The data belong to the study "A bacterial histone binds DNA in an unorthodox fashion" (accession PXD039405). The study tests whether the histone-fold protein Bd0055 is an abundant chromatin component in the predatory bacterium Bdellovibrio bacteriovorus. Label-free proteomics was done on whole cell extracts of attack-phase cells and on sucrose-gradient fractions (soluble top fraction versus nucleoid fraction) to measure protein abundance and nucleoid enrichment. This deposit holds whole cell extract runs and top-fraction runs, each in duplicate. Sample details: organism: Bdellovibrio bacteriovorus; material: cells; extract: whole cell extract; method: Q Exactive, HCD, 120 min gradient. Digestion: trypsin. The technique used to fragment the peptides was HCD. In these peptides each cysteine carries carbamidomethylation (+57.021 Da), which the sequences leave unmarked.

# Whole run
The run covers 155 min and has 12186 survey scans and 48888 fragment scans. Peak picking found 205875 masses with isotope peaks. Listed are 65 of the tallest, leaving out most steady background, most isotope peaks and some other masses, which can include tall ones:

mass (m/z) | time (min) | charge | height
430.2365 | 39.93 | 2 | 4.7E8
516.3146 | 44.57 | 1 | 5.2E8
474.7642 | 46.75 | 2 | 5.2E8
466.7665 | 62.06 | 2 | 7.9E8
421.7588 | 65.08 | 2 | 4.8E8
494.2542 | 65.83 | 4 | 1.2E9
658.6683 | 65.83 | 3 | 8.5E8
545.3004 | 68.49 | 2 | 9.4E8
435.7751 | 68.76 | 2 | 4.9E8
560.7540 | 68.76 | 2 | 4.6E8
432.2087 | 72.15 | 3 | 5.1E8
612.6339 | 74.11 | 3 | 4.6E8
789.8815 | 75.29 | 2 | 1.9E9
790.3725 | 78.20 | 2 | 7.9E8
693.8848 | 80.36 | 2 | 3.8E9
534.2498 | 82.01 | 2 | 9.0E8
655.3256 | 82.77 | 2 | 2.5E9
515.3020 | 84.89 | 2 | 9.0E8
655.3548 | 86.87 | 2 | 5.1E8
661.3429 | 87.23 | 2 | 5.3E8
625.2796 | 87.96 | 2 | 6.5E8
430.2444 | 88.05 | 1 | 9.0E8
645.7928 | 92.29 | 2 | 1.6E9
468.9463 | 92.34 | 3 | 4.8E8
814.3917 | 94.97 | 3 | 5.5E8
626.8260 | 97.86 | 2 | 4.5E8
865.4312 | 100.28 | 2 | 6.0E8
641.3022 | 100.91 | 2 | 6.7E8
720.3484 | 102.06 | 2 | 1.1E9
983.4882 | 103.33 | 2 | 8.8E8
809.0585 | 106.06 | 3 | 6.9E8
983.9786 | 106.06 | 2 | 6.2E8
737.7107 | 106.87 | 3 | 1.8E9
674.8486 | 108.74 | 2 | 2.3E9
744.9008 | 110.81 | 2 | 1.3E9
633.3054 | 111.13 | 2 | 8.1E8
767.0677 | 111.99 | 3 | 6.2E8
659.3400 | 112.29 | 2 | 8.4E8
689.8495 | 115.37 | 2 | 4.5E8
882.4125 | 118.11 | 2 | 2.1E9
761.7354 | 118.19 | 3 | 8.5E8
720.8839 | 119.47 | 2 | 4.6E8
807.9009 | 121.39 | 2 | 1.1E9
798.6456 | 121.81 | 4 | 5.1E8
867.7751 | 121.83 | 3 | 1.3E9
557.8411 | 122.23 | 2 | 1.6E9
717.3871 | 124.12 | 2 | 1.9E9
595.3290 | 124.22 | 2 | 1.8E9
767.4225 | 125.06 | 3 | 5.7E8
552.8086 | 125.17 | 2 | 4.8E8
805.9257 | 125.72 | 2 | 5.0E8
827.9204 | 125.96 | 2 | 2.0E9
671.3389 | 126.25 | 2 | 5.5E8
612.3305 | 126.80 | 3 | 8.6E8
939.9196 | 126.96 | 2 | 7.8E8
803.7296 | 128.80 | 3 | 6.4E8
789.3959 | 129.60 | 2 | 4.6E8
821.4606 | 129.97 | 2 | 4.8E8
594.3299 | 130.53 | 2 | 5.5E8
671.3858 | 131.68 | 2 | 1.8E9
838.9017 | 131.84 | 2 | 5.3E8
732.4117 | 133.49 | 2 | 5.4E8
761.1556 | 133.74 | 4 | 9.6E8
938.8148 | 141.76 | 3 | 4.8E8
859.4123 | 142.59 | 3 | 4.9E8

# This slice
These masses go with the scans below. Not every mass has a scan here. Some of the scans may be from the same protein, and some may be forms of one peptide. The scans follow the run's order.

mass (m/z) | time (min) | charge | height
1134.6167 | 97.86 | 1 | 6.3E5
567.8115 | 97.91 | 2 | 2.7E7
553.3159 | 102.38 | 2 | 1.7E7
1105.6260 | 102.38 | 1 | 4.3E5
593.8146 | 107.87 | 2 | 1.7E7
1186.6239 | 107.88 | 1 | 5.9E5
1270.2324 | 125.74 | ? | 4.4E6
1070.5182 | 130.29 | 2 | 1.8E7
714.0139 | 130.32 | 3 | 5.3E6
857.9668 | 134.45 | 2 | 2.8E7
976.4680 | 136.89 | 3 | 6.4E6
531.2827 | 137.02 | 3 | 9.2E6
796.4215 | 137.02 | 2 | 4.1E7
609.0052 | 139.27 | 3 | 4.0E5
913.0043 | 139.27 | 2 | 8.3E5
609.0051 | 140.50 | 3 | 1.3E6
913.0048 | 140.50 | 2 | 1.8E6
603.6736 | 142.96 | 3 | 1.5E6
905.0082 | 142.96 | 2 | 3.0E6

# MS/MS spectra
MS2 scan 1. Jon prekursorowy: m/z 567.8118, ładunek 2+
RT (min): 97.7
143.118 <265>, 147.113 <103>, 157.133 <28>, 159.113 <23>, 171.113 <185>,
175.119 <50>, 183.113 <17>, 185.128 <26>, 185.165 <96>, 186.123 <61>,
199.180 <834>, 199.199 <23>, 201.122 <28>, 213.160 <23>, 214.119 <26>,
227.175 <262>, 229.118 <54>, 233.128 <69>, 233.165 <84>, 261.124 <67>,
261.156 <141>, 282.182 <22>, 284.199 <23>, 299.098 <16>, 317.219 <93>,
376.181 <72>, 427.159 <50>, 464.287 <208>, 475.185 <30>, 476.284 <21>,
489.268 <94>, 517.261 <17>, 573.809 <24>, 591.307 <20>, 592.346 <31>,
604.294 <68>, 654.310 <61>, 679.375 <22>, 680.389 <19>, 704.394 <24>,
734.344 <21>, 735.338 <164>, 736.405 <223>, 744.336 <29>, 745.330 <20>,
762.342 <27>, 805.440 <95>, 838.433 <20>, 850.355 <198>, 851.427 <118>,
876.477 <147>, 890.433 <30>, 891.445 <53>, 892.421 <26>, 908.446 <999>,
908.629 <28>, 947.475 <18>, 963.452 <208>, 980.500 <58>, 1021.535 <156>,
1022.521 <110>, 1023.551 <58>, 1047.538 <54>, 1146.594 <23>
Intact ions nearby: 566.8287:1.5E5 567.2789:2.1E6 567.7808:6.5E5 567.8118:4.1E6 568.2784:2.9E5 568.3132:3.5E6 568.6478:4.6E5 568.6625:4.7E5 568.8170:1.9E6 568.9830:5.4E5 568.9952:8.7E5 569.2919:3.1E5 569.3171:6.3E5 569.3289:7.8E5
Proposed peptides: {"LLGDGSQFGIK": 0.99}
From: Glucose-1-phosphate thymidylyltransferase (rfbA, Q6MLY3)
Fragment annotation:
908.45	y9
199.18	a2
227.18	b2
736.41	y7
464.29	y4
1021.54	y10
851.43	y8
147.11	y1
317.22	y3
654.31	b7-17
592.35	y5
890.43	y9-18
284.20	b3
679.38	y6
Probably co-isolated: AVLDMDLDGGK [z=2] - b2 171.11, y3 261.16, y4 376.18, y5 489.27, y6 604.29, y7 735.34, y9 963.45

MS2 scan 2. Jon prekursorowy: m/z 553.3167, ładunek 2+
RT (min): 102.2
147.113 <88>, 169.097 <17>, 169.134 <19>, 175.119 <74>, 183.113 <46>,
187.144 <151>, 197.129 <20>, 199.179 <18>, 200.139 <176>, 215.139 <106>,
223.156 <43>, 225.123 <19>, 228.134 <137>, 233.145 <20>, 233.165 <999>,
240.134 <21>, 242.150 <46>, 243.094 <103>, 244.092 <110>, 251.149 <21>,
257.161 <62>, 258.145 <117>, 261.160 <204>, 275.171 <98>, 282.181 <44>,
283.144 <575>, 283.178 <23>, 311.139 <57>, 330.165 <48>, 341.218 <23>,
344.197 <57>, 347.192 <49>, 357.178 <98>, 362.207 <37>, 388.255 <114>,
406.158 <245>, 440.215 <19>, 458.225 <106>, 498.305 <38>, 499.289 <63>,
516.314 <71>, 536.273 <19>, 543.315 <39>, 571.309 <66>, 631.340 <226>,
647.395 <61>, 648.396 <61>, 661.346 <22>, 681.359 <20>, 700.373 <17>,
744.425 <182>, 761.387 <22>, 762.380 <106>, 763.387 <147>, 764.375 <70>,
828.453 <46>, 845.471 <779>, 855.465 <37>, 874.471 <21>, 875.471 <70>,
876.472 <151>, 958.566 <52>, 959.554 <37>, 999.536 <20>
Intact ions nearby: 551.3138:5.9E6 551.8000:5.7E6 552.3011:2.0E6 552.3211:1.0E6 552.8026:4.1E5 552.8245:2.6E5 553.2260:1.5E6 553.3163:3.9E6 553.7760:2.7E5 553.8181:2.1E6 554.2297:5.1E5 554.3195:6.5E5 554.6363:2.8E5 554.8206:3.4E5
Proposed peptides: {"FITLDQLQK": 0.99}
From: Glucose-1-phosphate thymidylyltransferase (rfbA, Q6MLY3)
Fragment annotation:
233.17	a2
845.47	y7
631.34	y5
261.16	b2
744.43	y6
187.14	int. IT-28
258.15	y2-17
388.26	y3
244.09	int. DQ
458.23	int. TLDQ
215.14	int. IT
357.18	int. LDQ
275.17	y2
147.11	y1
516.31	y4
499.29	y4-17
257.16	y2-18
344.20	b3-18
330.17	int. TLD
242.15	int. QL
828.45	y7-17
498.31	y4-18
362.21	b3
197.13	int. IT-18

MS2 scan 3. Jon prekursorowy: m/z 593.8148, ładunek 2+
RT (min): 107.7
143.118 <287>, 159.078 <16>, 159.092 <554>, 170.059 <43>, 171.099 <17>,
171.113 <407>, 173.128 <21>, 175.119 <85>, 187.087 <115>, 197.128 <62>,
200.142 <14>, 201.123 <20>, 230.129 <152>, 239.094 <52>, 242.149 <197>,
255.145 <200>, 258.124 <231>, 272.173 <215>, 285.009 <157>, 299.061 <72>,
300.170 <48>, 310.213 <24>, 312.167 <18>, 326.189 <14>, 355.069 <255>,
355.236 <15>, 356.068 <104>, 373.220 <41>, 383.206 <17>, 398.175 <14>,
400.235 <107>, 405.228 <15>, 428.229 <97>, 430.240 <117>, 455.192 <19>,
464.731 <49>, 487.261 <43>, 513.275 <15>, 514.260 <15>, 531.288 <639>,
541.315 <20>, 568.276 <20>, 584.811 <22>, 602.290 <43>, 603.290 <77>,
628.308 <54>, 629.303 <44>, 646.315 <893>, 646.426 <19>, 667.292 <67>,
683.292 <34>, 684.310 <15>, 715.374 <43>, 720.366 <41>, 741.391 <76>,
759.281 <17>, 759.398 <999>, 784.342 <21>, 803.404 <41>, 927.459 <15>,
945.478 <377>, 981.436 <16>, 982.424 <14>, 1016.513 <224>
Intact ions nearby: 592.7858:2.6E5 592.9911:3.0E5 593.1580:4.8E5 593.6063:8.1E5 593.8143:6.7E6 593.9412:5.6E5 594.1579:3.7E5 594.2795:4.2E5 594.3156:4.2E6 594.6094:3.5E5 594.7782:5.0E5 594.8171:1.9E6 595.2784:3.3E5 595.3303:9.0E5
Proposed peptides: {"GLAWLDTGTPR": 0.99}
From: Glucose-1-phosphate thymidylyltransferase (rfbA, Q6MLY3)
Fragment annotation:
759.40	y7
646.32	y6
531.29	y5
159.09	Imm-W
171.11	b2
945.48	y8
143.12	a2
258.12	int. AW
1016.51	y9
272.17	y2
255.15	y2-17
242.15	b3
230.13	int. AW-28
430.24	y4
400.24	a4
428.23	b4
175.12	y1
741.39	y7-18
628.31	y6-18
464.73	y8-17(2+)
300.17	int. WL
373.22	y3
584.81	precursor-18(2+)
541.32	b5
159.08	int. TG
514.26	y5-17
513.28	y5-18

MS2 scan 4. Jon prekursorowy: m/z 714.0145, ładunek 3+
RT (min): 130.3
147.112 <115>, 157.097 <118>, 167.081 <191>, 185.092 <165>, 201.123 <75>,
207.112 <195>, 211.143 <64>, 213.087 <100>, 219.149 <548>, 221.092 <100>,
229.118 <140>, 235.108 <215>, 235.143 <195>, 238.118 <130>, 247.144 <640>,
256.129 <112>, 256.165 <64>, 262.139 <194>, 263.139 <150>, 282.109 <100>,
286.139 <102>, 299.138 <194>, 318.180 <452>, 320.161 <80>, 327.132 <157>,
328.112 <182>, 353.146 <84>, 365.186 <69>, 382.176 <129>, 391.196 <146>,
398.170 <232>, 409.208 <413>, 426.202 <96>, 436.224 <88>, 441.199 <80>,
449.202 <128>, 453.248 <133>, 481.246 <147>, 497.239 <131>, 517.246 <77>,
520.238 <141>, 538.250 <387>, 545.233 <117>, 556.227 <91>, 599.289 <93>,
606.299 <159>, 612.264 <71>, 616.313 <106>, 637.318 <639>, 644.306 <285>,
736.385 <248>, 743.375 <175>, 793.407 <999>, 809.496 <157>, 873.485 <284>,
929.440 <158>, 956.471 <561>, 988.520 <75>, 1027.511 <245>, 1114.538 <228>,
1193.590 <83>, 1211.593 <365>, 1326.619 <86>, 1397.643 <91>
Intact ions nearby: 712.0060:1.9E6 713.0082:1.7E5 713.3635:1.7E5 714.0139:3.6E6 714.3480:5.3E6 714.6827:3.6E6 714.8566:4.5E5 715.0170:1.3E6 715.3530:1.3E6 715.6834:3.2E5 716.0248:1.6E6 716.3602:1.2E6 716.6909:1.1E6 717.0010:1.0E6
Proposed peptides: {"VFAYYVADPSAYGVVEFDK": 0.99}
From: Glucose-1-phosphate thymidylyltransferase (rfbA, Q6MLY3)
Fragment annotation:
793.41	y7
247.14	b2
637.32	y5
956.47	y8
219.15	a2
318.18	b3
409.21	y3
538.25	y4
1211.59	y11
644.31	b5
736.39	y6
1027.51	y9
398.17	int. AYY
1114.54	y10
235.11	int. AY
207.11	int. AY-28
235.14	int. YV-28
262.14	y2
299.14	int. YY-28
167.08	int. PS-18
743.38	b6
185.09	int. PS
606.30	y11(2+)
929.44	b8
327.13	int. YY
263.14	int. YV
481.25	b4
391.20	y3-18
520.24	y4-18
229.12	int. VE
453.25	a4
497.24	int. AYYV
238.12	int. PSA-18
382.18	int. FAY
449.20	int. YVAD
157.10	int. GV
147.11	y1
256.13	int. PSA
616.31	a5
286.14	int. VAD
221.09	int. YG
426.20	int. YYV
1326.62	y12
1193.59	y11-18
320.16	int. YGV
201.12	int. VE-28
256.17	int. GVV
Probably co-isolated: DPDLDPDLLM(+15.99)LR [z=2] - b2 213.09, b3 328.11, b4 441.20, b5 556.23, y7 873.49

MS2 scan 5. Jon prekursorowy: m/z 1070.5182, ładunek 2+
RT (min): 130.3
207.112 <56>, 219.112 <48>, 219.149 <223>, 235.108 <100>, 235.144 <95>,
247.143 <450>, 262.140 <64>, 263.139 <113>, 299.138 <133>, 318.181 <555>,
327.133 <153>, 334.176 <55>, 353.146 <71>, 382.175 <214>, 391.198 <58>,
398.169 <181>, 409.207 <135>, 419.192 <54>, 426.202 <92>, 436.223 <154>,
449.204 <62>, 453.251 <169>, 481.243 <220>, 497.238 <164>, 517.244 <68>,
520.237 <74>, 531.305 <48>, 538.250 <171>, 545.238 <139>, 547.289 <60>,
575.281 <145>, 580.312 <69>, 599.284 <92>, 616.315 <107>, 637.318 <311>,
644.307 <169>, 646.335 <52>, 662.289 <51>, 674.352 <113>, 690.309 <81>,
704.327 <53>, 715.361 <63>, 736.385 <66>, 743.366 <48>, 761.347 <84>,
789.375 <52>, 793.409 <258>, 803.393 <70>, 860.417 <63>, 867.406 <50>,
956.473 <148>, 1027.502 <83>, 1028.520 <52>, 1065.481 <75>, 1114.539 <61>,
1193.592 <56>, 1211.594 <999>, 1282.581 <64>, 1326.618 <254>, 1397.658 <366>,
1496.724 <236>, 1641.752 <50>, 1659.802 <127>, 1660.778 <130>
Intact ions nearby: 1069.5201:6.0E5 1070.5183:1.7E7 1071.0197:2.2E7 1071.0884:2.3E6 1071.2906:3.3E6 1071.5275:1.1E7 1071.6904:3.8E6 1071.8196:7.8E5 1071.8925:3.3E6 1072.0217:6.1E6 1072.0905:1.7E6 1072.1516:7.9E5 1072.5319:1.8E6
Same neutral mass as scan 4, at another charge and at about the same time. Shared peaks include that scan's y5, y6, y7, y8, y9, y10, y11 and y12.
Proposed peptides: {"VFAYYVADPSAYGVVEFDK": 0.99}
From: Glucose-1-phosphate thymidylyltransferase (rfbA, Q6MLY3)
Fragment annotation:
1211.59	y11
318.18	b3
247.14	b2
1397.66	y13
637.32	y5
793.41	y7
1326.62	y12
1496.72	y14
219.15	a2
481.24	b4
382.18	int. FAY
398.17	int. AYY
538.25	y4
644.31	b5
453.25	a4
497.24	int. AYYV
327.13	int. YY
956.47	y8
575.28	int. PSAYGV
545.24	int. FAYY
409.21	y3
299.14	int. YY-28
1659.80	y15
263.14	int. YV
616.32	a5
235.11	int. AY
235.14	int. YV-28
426.20	int. YYV
1027.50	y9
520.24	y4-18
736.39	y6
262.14	y2
449.20	int. YVAD
1114.54	y10
391.20	y3-18
1193.59	y11-18
207.11	int. AY-28
334.18	int. YVA
419.19	int. PSAY
219.11	int. FA

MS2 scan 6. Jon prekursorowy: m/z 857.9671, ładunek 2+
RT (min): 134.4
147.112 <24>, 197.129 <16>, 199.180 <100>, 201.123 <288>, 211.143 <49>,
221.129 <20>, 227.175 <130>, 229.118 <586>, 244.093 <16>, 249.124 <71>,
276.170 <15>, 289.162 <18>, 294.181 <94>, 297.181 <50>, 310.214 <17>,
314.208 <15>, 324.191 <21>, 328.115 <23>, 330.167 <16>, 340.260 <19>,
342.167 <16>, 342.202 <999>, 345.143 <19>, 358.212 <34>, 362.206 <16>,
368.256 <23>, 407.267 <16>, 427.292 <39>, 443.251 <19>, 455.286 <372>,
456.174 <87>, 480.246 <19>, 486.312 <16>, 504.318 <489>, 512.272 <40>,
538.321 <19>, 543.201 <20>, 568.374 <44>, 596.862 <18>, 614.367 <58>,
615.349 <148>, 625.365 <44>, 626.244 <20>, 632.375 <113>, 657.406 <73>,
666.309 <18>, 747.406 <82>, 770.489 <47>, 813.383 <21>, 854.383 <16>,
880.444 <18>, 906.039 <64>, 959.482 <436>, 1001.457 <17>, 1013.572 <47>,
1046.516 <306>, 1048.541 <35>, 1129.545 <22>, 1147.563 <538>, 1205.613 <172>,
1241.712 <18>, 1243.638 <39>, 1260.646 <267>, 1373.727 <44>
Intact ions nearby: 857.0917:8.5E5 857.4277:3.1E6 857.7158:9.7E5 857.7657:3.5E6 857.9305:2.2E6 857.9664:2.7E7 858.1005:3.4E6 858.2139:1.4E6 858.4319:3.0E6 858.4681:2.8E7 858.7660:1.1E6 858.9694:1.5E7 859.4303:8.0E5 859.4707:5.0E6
Proposed peptides: {"DILIITSPDDQPLFK": 0.50, "DILLITSPDDQPLFK": 0.50}
The I/L forms fit the peaks equally well.
From: Glucose-1-phosphate thymidylyltransferase (rfbA, Q6MLY3)
Fragment annotation, taking the likeliest candidate:
342.20	b3
229.12	b2
1147.56	y10
504.32	y4
959.48	y8
455.29	b4
1046.52	y9
201.12	a2
1260.65	y11
615.35	y5-17
227.18	int. IL
632.38	y5
199.18	int. IL-28
294.18	y2
456.17	int. PDDQ
747.41	y6
211.14	int. PL
1373.73	y12
568.37	b5
427.29	a4
358.21	int. PLF
147.11	y1
328.12	int. PDD
1129.55	y10-18
324.19	b3-18
480.25	y8(2+)
340.26	int. ILI
666.31	int. PDDQPL
244.09	int. DQ
407.27	y3
276.17	y2-18
314.21	a3

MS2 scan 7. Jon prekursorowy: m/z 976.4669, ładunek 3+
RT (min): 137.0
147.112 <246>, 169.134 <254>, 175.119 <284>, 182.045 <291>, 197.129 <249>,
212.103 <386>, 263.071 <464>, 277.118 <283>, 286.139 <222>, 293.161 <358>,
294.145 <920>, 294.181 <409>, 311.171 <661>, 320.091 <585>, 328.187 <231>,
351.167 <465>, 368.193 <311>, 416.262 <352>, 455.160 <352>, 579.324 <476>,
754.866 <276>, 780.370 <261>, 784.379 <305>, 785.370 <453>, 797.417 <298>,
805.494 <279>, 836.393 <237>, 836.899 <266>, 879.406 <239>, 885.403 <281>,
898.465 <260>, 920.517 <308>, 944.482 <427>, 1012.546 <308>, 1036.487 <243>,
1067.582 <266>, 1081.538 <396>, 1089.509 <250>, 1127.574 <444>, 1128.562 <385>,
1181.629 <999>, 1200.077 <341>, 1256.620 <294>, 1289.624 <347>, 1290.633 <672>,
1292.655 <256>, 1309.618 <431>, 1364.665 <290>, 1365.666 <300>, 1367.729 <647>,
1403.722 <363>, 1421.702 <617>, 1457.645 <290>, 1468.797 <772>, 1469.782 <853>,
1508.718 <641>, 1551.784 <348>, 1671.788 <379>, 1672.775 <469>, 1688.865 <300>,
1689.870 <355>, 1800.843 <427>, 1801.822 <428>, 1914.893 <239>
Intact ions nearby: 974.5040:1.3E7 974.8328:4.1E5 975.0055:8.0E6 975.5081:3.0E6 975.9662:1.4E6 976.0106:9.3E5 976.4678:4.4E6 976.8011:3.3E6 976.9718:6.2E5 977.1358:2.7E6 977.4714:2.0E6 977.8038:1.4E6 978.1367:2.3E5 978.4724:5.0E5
Proposed peptides: {"NPVGLNGVDFIEYSGPDAHFFEQVFK selected as M+1": 0.90}
From: 4-hydroxyphenylpyruvate dioxygenase (Bd3543, Q6MHJ8)
Fragment annotation:
294.15	b3-17
311.17	b3
1508.72	y13
1421.70	y12
351.17	b4-17
944.48	y7
1800.84	y15
294.18	y2
1081.54	y8
212.10	b2
1671.79	y14
293.16	b3-18
368.19	b4
1365.67	y11 iso1
797.42	y6
1364.67	y11
754.87	y13(2+)
836.90	y14(2+) iso1
197.13	y3(2+)
147.11	y1
836.39	y14(2+)

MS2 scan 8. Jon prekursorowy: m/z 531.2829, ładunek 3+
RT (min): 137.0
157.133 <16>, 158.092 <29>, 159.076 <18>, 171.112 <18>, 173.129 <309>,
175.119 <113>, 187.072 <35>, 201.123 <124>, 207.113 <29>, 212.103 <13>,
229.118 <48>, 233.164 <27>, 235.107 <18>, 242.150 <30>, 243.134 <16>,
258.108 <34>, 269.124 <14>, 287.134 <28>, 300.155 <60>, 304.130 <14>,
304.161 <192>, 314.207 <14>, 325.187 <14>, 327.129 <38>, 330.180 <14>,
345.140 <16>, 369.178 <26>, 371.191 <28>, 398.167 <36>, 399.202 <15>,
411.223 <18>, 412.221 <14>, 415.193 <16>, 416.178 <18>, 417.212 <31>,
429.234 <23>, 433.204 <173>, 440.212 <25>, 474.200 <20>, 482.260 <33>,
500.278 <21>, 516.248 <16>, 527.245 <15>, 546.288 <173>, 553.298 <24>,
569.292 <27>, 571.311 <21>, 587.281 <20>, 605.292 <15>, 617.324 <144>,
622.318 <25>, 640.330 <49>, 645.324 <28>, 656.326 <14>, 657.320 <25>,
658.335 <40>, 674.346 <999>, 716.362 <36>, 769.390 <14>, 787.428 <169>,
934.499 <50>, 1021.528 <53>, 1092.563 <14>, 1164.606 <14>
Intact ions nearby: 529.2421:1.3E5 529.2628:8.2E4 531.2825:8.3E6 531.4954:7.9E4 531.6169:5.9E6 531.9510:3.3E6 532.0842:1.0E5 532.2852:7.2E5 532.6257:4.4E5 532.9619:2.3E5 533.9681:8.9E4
Proposed peptides: {"SLLDAASFIGAIEER": 0.99}
From: Glucose-1-phosphate thymidylyltransferase (rfbA, Q6MLY3)
Fragment annotation:
674.35	y6
173.13	a2
304.16	y2
546.29	y4
433.20	y3
787.43	y7
617.32	y5
201.12	b2
175.12	y1
300.16	int. LDA
1021.53	y9
934.50	y8
640.33	b7-18
229.12	int. LD
658.34	b7
187.07	int. DA
258.11	int. DAA
482.26	b5-18
242.15	int. IGA
207.11	int. SF-28
158.09	y1-17
371.19	int. LDAA
287.13	y2-17
657.32	y6-17
553.30	b6-18
429.23	b4
571.31	b6
235.11	int. SF
159.08	int. AS
411.22	b4-18
416.18	y3-17
171.11	int. IG
345.14	int. DAAS
243.13	int. IE
415.19	y3-18
1092.56	y10
314.21	b3

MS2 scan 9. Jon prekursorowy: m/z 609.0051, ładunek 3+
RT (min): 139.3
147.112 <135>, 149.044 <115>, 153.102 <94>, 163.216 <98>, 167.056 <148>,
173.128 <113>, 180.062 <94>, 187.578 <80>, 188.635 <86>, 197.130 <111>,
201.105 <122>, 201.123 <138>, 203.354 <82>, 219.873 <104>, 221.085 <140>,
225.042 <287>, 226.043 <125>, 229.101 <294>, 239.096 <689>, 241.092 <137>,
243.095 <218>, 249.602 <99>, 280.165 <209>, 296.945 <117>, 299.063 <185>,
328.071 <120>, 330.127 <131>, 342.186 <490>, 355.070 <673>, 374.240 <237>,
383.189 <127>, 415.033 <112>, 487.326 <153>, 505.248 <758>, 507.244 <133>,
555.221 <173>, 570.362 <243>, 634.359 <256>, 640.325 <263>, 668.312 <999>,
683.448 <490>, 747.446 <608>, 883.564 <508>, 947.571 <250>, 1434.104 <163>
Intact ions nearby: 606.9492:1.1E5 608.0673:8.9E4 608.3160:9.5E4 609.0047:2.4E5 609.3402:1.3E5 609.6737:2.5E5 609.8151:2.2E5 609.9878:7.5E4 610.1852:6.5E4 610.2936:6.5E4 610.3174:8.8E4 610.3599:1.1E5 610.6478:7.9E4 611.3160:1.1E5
Proposed peptides: {"PMIYYPLSILM(+15.99)LGGIK": 0.99}
From: Glucose-1-phosphate thymidylyltransferase (rfbA, Q6MLY3)
Fragment annotation:
668.31	b5
505.25	b4
747.45	y7
883.56	y9-64
342.19	b3
683.45	y7-64
229.10	b2
634.36	y6
947.57	y9
570.36	y6-64
374.24	y4
487.33	y5
147.11	y1
201.11	a2

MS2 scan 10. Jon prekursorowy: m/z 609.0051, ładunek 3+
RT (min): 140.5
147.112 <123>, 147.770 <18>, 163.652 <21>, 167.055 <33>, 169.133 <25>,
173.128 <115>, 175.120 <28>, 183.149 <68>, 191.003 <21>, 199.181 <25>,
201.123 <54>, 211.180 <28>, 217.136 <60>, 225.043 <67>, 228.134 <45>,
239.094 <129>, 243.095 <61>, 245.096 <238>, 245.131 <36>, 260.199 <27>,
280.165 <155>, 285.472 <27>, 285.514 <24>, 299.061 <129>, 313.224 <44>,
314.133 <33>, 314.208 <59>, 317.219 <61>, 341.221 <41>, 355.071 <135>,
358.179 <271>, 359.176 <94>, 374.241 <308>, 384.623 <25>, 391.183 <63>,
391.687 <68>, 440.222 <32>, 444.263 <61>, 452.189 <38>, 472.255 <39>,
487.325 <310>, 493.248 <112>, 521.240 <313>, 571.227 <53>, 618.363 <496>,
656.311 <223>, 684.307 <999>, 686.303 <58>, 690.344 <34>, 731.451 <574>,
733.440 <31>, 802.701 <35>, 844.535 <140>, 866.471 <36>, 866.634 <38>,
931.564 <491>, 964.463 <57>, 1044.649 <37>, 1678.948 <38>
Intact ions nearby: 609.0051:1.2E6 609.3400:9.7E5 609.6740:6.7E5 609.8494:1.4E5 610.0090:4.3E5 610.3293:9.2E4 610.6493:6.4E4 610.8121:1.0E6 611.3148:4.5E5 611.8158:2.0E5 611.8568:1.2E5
The same precursor as scan 9. A modification may sit on another residue here, which would move the fragments between the two sites. The peaks in common include scan 9's y1, y4 and y5.
Proposed peptides: {"PM(+15.99)IYYPLSILMLGGIK": 0.99}
From: Glucose-1-phosphate thymidylyltransferase (rfbA, Q6MLY3)
Fragment annotation:
684.31	b5
731.45	y7
618.36	y6
931.56	y9
521.24	b4
487.33	y5
374.24	y4
358.18	b3
245.10	b2
656.31	a5
844.54	y8
147.11	y1
173.13	int. LS-28
493.25	a4
359.18	int. MLGG
317.22	y3
217.14	int. LM-28
314.21	int. LSI
201.12	int. LS
228.13	int. LGG
341.22	int. LGGI
1044.65	y10
245.13	int. LM
260.20	y2

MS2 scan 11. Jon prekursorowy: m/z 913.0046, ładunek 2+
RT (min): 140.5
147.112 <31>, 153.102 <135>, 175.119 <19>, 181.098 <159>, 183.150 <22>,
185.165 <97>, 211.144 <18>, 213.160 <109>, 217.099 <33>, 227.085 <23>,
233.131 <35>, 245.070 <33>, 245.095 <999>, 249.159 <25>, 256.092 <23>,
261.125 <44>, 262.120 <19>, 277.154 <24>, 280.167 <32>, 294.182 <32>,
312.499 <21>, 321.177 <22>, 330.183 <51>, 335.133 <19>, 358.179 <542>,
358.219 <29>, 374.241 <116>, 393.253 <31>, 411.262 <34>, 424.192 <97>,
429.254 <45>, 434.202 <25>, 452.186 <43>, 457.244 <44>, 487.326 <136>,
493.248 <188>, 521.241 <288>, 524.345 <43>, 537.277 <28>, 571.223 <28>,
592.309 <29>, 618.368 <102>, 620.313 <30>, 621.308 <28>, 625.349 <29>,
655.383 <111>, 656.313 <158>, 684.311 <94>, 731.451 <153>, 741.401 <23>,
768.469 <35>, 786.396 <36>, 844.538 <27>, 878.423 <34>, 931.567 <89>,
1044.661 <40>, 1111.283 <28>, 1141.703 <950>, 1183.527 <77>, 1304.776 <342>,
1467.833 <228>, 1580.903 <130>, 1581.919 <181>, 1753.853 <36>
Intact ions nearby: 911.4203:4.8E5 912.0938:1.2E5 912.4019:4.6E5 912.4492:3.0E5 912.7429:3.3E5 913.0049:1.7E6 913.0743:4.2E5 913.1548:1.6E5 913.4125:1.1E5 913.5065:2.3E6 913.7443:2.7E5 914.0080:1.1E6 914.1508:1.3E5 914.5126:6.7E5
Same neutral mass as scan 9, at another charge. A modification may sit on another residue here, which would move the fragments between the two sites. Recurring here: that scan's y1, y4 and y5.
Proposed peptides: {"PM(+15.99)IYYPLSILMLGGIK": 0.99}
From: Glucose-1-phosphate thymidylyltransferase (rfbA, Q6MLY3)
Fragment annotation:
245.10	b2
1141.70	y11
358.18	b3
1304.78	y12
521.24	b4
1467.83	y13
493.25	a4
1581.92	y14 iso1
181.10	b2-64
656.31	a5
731.45	y7
487.33	y5
1580.90	y14
374.24	y4
655.38	int. PLSILM
618.37	y6
424.19	int. M(+15.99)IY
684.31	b5
931.57	y9
330.18	a3
261.13	int. M(+15.99)I
457.24	b4-64
524.35	int. PLSIL
1044.66	y10
233.13	int. M(+15.99)I-28
411.26	int. PLSI
217.10	a2
294.18	b3-64
147.11	y1
620.31	b5-64
358.22	int. ILM
844.54	y8
249.16	int. IY-28
277.15	int. IY
227.09	b2-18
183.15	int. PL-28
211.14	int. PL

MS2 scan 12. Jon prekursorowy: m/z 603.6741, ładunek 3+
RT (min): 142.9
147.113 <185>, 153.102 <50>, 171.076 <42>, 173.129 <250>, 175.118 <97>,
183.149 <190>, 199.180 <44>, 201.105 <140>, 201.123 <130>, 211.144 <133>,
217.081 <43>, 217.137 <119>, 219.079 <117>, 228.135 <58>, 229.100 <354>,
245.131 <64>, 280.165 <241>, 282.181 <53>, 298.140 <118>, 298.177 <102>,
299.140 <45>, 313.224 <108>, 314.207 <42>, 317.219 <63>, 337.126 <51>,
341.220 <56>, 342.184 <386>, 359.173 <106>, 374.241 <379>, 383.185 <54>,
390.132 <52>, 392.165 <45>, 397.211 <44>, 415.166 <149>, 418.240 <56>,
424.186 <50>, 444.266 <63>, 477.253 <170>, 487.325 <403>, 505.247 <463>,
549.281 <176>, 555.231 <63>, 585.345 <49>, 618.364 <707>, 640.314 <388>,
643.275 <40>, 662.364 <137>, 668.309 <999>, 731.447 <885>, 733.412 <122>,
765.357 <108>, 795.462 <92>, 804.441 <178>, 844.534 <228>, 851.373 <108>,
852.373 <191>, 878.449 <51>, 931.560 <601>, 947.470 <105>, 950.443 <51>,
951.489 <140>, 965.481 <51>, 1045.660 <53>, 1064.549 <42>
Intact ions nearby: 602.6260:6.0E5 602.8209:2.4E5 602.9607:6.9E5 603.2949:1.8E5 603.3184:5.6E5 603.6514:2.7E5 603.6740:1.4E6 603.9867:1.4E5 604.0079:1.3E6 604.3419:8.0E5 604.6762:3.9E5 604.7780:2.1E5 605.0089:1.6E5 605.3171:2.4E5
Relative to scan 9, this peptide measures about 15.99 Da lighter. The peaks in common include scan 9's b2, b3, b4, b5, y1, y4 and y5. Moved by the same mass: scan 9's y6 to 618.36, y7 to 731.45, y9 to 931.56.
Proposed peptides: {"PMIYYPLSILMLGGIK": 0.99}
From: Glucose-1-phosphate thymidylyltransferase (rfbA, Q6MLY3)
Fragment annotation:
668.31	b5
731.45	y7
618.36	y6
931.56	y9
505.25	b4
487.33	y5
640.31	a5
342.18	b3
374.24	y4
229.10	b2
173.13	int. LS-28
280.17	int. PLS-18
844.53	y8
183.15	int. PL-28
147.11	y1
477.25	a4
201.11	a2
211.14	int. PL
201.12	int. LS
217.14	int. MI-28
765.36	b6
359.17	int. MLGG
947.47	b8-18
298.18	int. PLS
245.13	int. MI
317.22	y3
228.14	int. LGG
341.22	int. LGGI
878.45	b7
965.48	b8
424.19	int. YYP
314.21	int. LSI

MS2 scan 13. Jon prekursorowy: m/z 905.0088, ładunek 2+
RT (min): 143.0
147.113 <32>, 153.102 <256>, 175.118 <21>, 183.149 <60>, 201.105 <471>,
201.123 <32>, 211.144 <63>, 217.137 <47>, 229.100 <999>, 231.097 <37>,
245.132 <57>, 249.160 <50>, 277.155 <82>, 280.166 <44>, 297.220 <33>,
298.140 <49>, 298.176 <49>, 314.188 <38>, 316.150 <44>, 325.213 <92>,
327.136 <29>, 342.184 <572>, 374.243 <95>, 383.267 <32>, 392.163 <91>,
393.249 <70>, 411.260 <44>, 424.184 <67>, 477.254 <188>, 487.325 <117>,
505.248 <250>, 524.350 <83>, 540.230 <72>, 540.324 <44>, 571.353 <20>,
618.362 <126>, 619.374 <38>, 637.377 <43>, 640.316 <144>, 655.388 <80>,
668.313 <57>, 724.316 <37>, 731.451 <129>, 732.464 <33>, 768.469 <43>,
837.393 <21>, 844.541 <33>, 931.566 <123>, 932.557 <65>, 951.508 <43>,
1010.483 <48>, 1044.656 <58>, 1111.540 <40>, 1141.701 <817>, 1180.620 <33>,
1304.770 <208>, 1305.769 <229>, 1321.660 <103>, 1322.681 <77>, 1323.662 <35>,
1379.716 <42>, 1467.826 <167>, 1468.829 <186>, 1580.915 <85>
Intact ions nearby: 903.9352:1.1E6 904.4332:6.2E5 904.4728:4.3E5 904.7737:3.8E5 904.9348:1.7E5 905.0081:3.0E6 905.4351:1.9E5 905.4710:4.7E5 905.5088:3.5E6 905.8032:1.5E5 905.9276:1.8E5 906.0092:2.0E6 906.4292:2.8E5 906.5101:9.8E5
Same neutral mass as scan 12, at another charge and at about the same time. Shared peaks include that scan's b5, y1, y4, y5, y6, y7, y8 and y9.
Proposed peptides: {"PMIYYPLSILMLGGIK": 0.99}
From: Glucose-1-phosphate thymidylyltransferase (rfbA, Q6MLY3)
Fragment annotation:
229.10	b2
1141.70	y11
342.18	b3
201.11	a2
505.25	b4
1305.77	y12 iso1
1304.77	y12
477.25	a4
1468.83	y13 iso1
1467.83	y13
640.32	a5
731.45	y7
618.36	y6
931.57	y9
487.33	y5
374.24	y4
1580.92	y14
277.16	int. IY
655.39	int. PLSILM
1322.68	b11
424.18	int. YYP
211.14	int. PL
183.15	int. PL-28
1044.66	y10
245.13	int. MI
668.31	b5
249.16	int. IY-28
298.18	int. PLS
217.14	int. MI-28
280.17	int. PLS-18
411.26	int. PLSI
314.19	a3
844.54	y8
147.11	y1
201.12	int. LS
327.14	int. YY
571.35	y11(2+)

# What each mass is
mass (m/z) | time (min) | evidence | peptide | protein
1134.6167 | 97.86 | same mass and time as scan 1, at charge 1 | LLGDGSQFGIK | rfbA
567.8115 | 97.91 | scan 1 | LLGDGSQFGIK | rfbA
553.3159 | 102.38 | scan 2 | FITLDQLQK | rfbA
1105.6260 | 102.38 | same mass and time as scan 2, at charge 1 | FITLDQLQK | rfbA
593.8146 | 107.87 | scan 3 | GLAWLDTGTPR | rfbA
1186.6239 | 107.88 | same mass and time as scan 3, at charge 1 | GLAWLDTGTPR | rfbA
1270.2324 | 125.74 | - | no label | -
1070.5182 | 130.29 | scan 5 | VFAYYVADPSAYGVVEFDK | rfbA
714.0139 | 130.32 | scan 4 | VFAYYVADPSAYGVVEFDK | rfbA
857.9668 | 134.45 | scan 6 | DILIITSPDDQPLFK (I or L uncertain) | rfbA
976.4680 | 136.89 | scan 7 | NPVGLNGVDFIEYSGPDAHFFEQVFK selected as M+1 | 4-hydroxyphenylpyruvate dioxygenase (Q6MHJ8)
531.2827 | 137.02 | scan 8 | SLLDAASFIGAIEER | rfbA
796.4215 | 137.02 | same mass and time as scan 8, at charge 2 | SLLDAASFIGAIEER | rfbA
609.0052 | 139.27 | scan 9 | PMIYYPLSILM(+15.99)LGGIK | rfbA
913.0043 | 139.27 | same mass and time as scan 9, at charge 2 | PMIYYPLSILM(+15.99)LGGIK | rfbA
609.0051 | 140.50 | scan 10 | PM(+15.99)IYYPLSILMLGGIK | rfbA
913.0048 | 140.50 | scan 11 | PM(+15.99)IYYPLSILMLGGIK | rfbA
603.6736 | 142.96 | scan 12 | PMIYYPLSILMLGGIK | rfbA
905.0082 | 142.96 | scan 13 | PMIYYPLSILMLGGIK | rfbA

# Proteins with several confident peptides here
- Scans 1, 2, 3, 4, 5, 6, 8, 9, 10, 11, 12 and 13: 7 peptides of Glucose-1-phosphate thymidylyltransferase (rfbA, Q6MLY3). These scans cover residues 32-62, 64-74, 136-154, 223-248 and 265-273 of its 295 residues.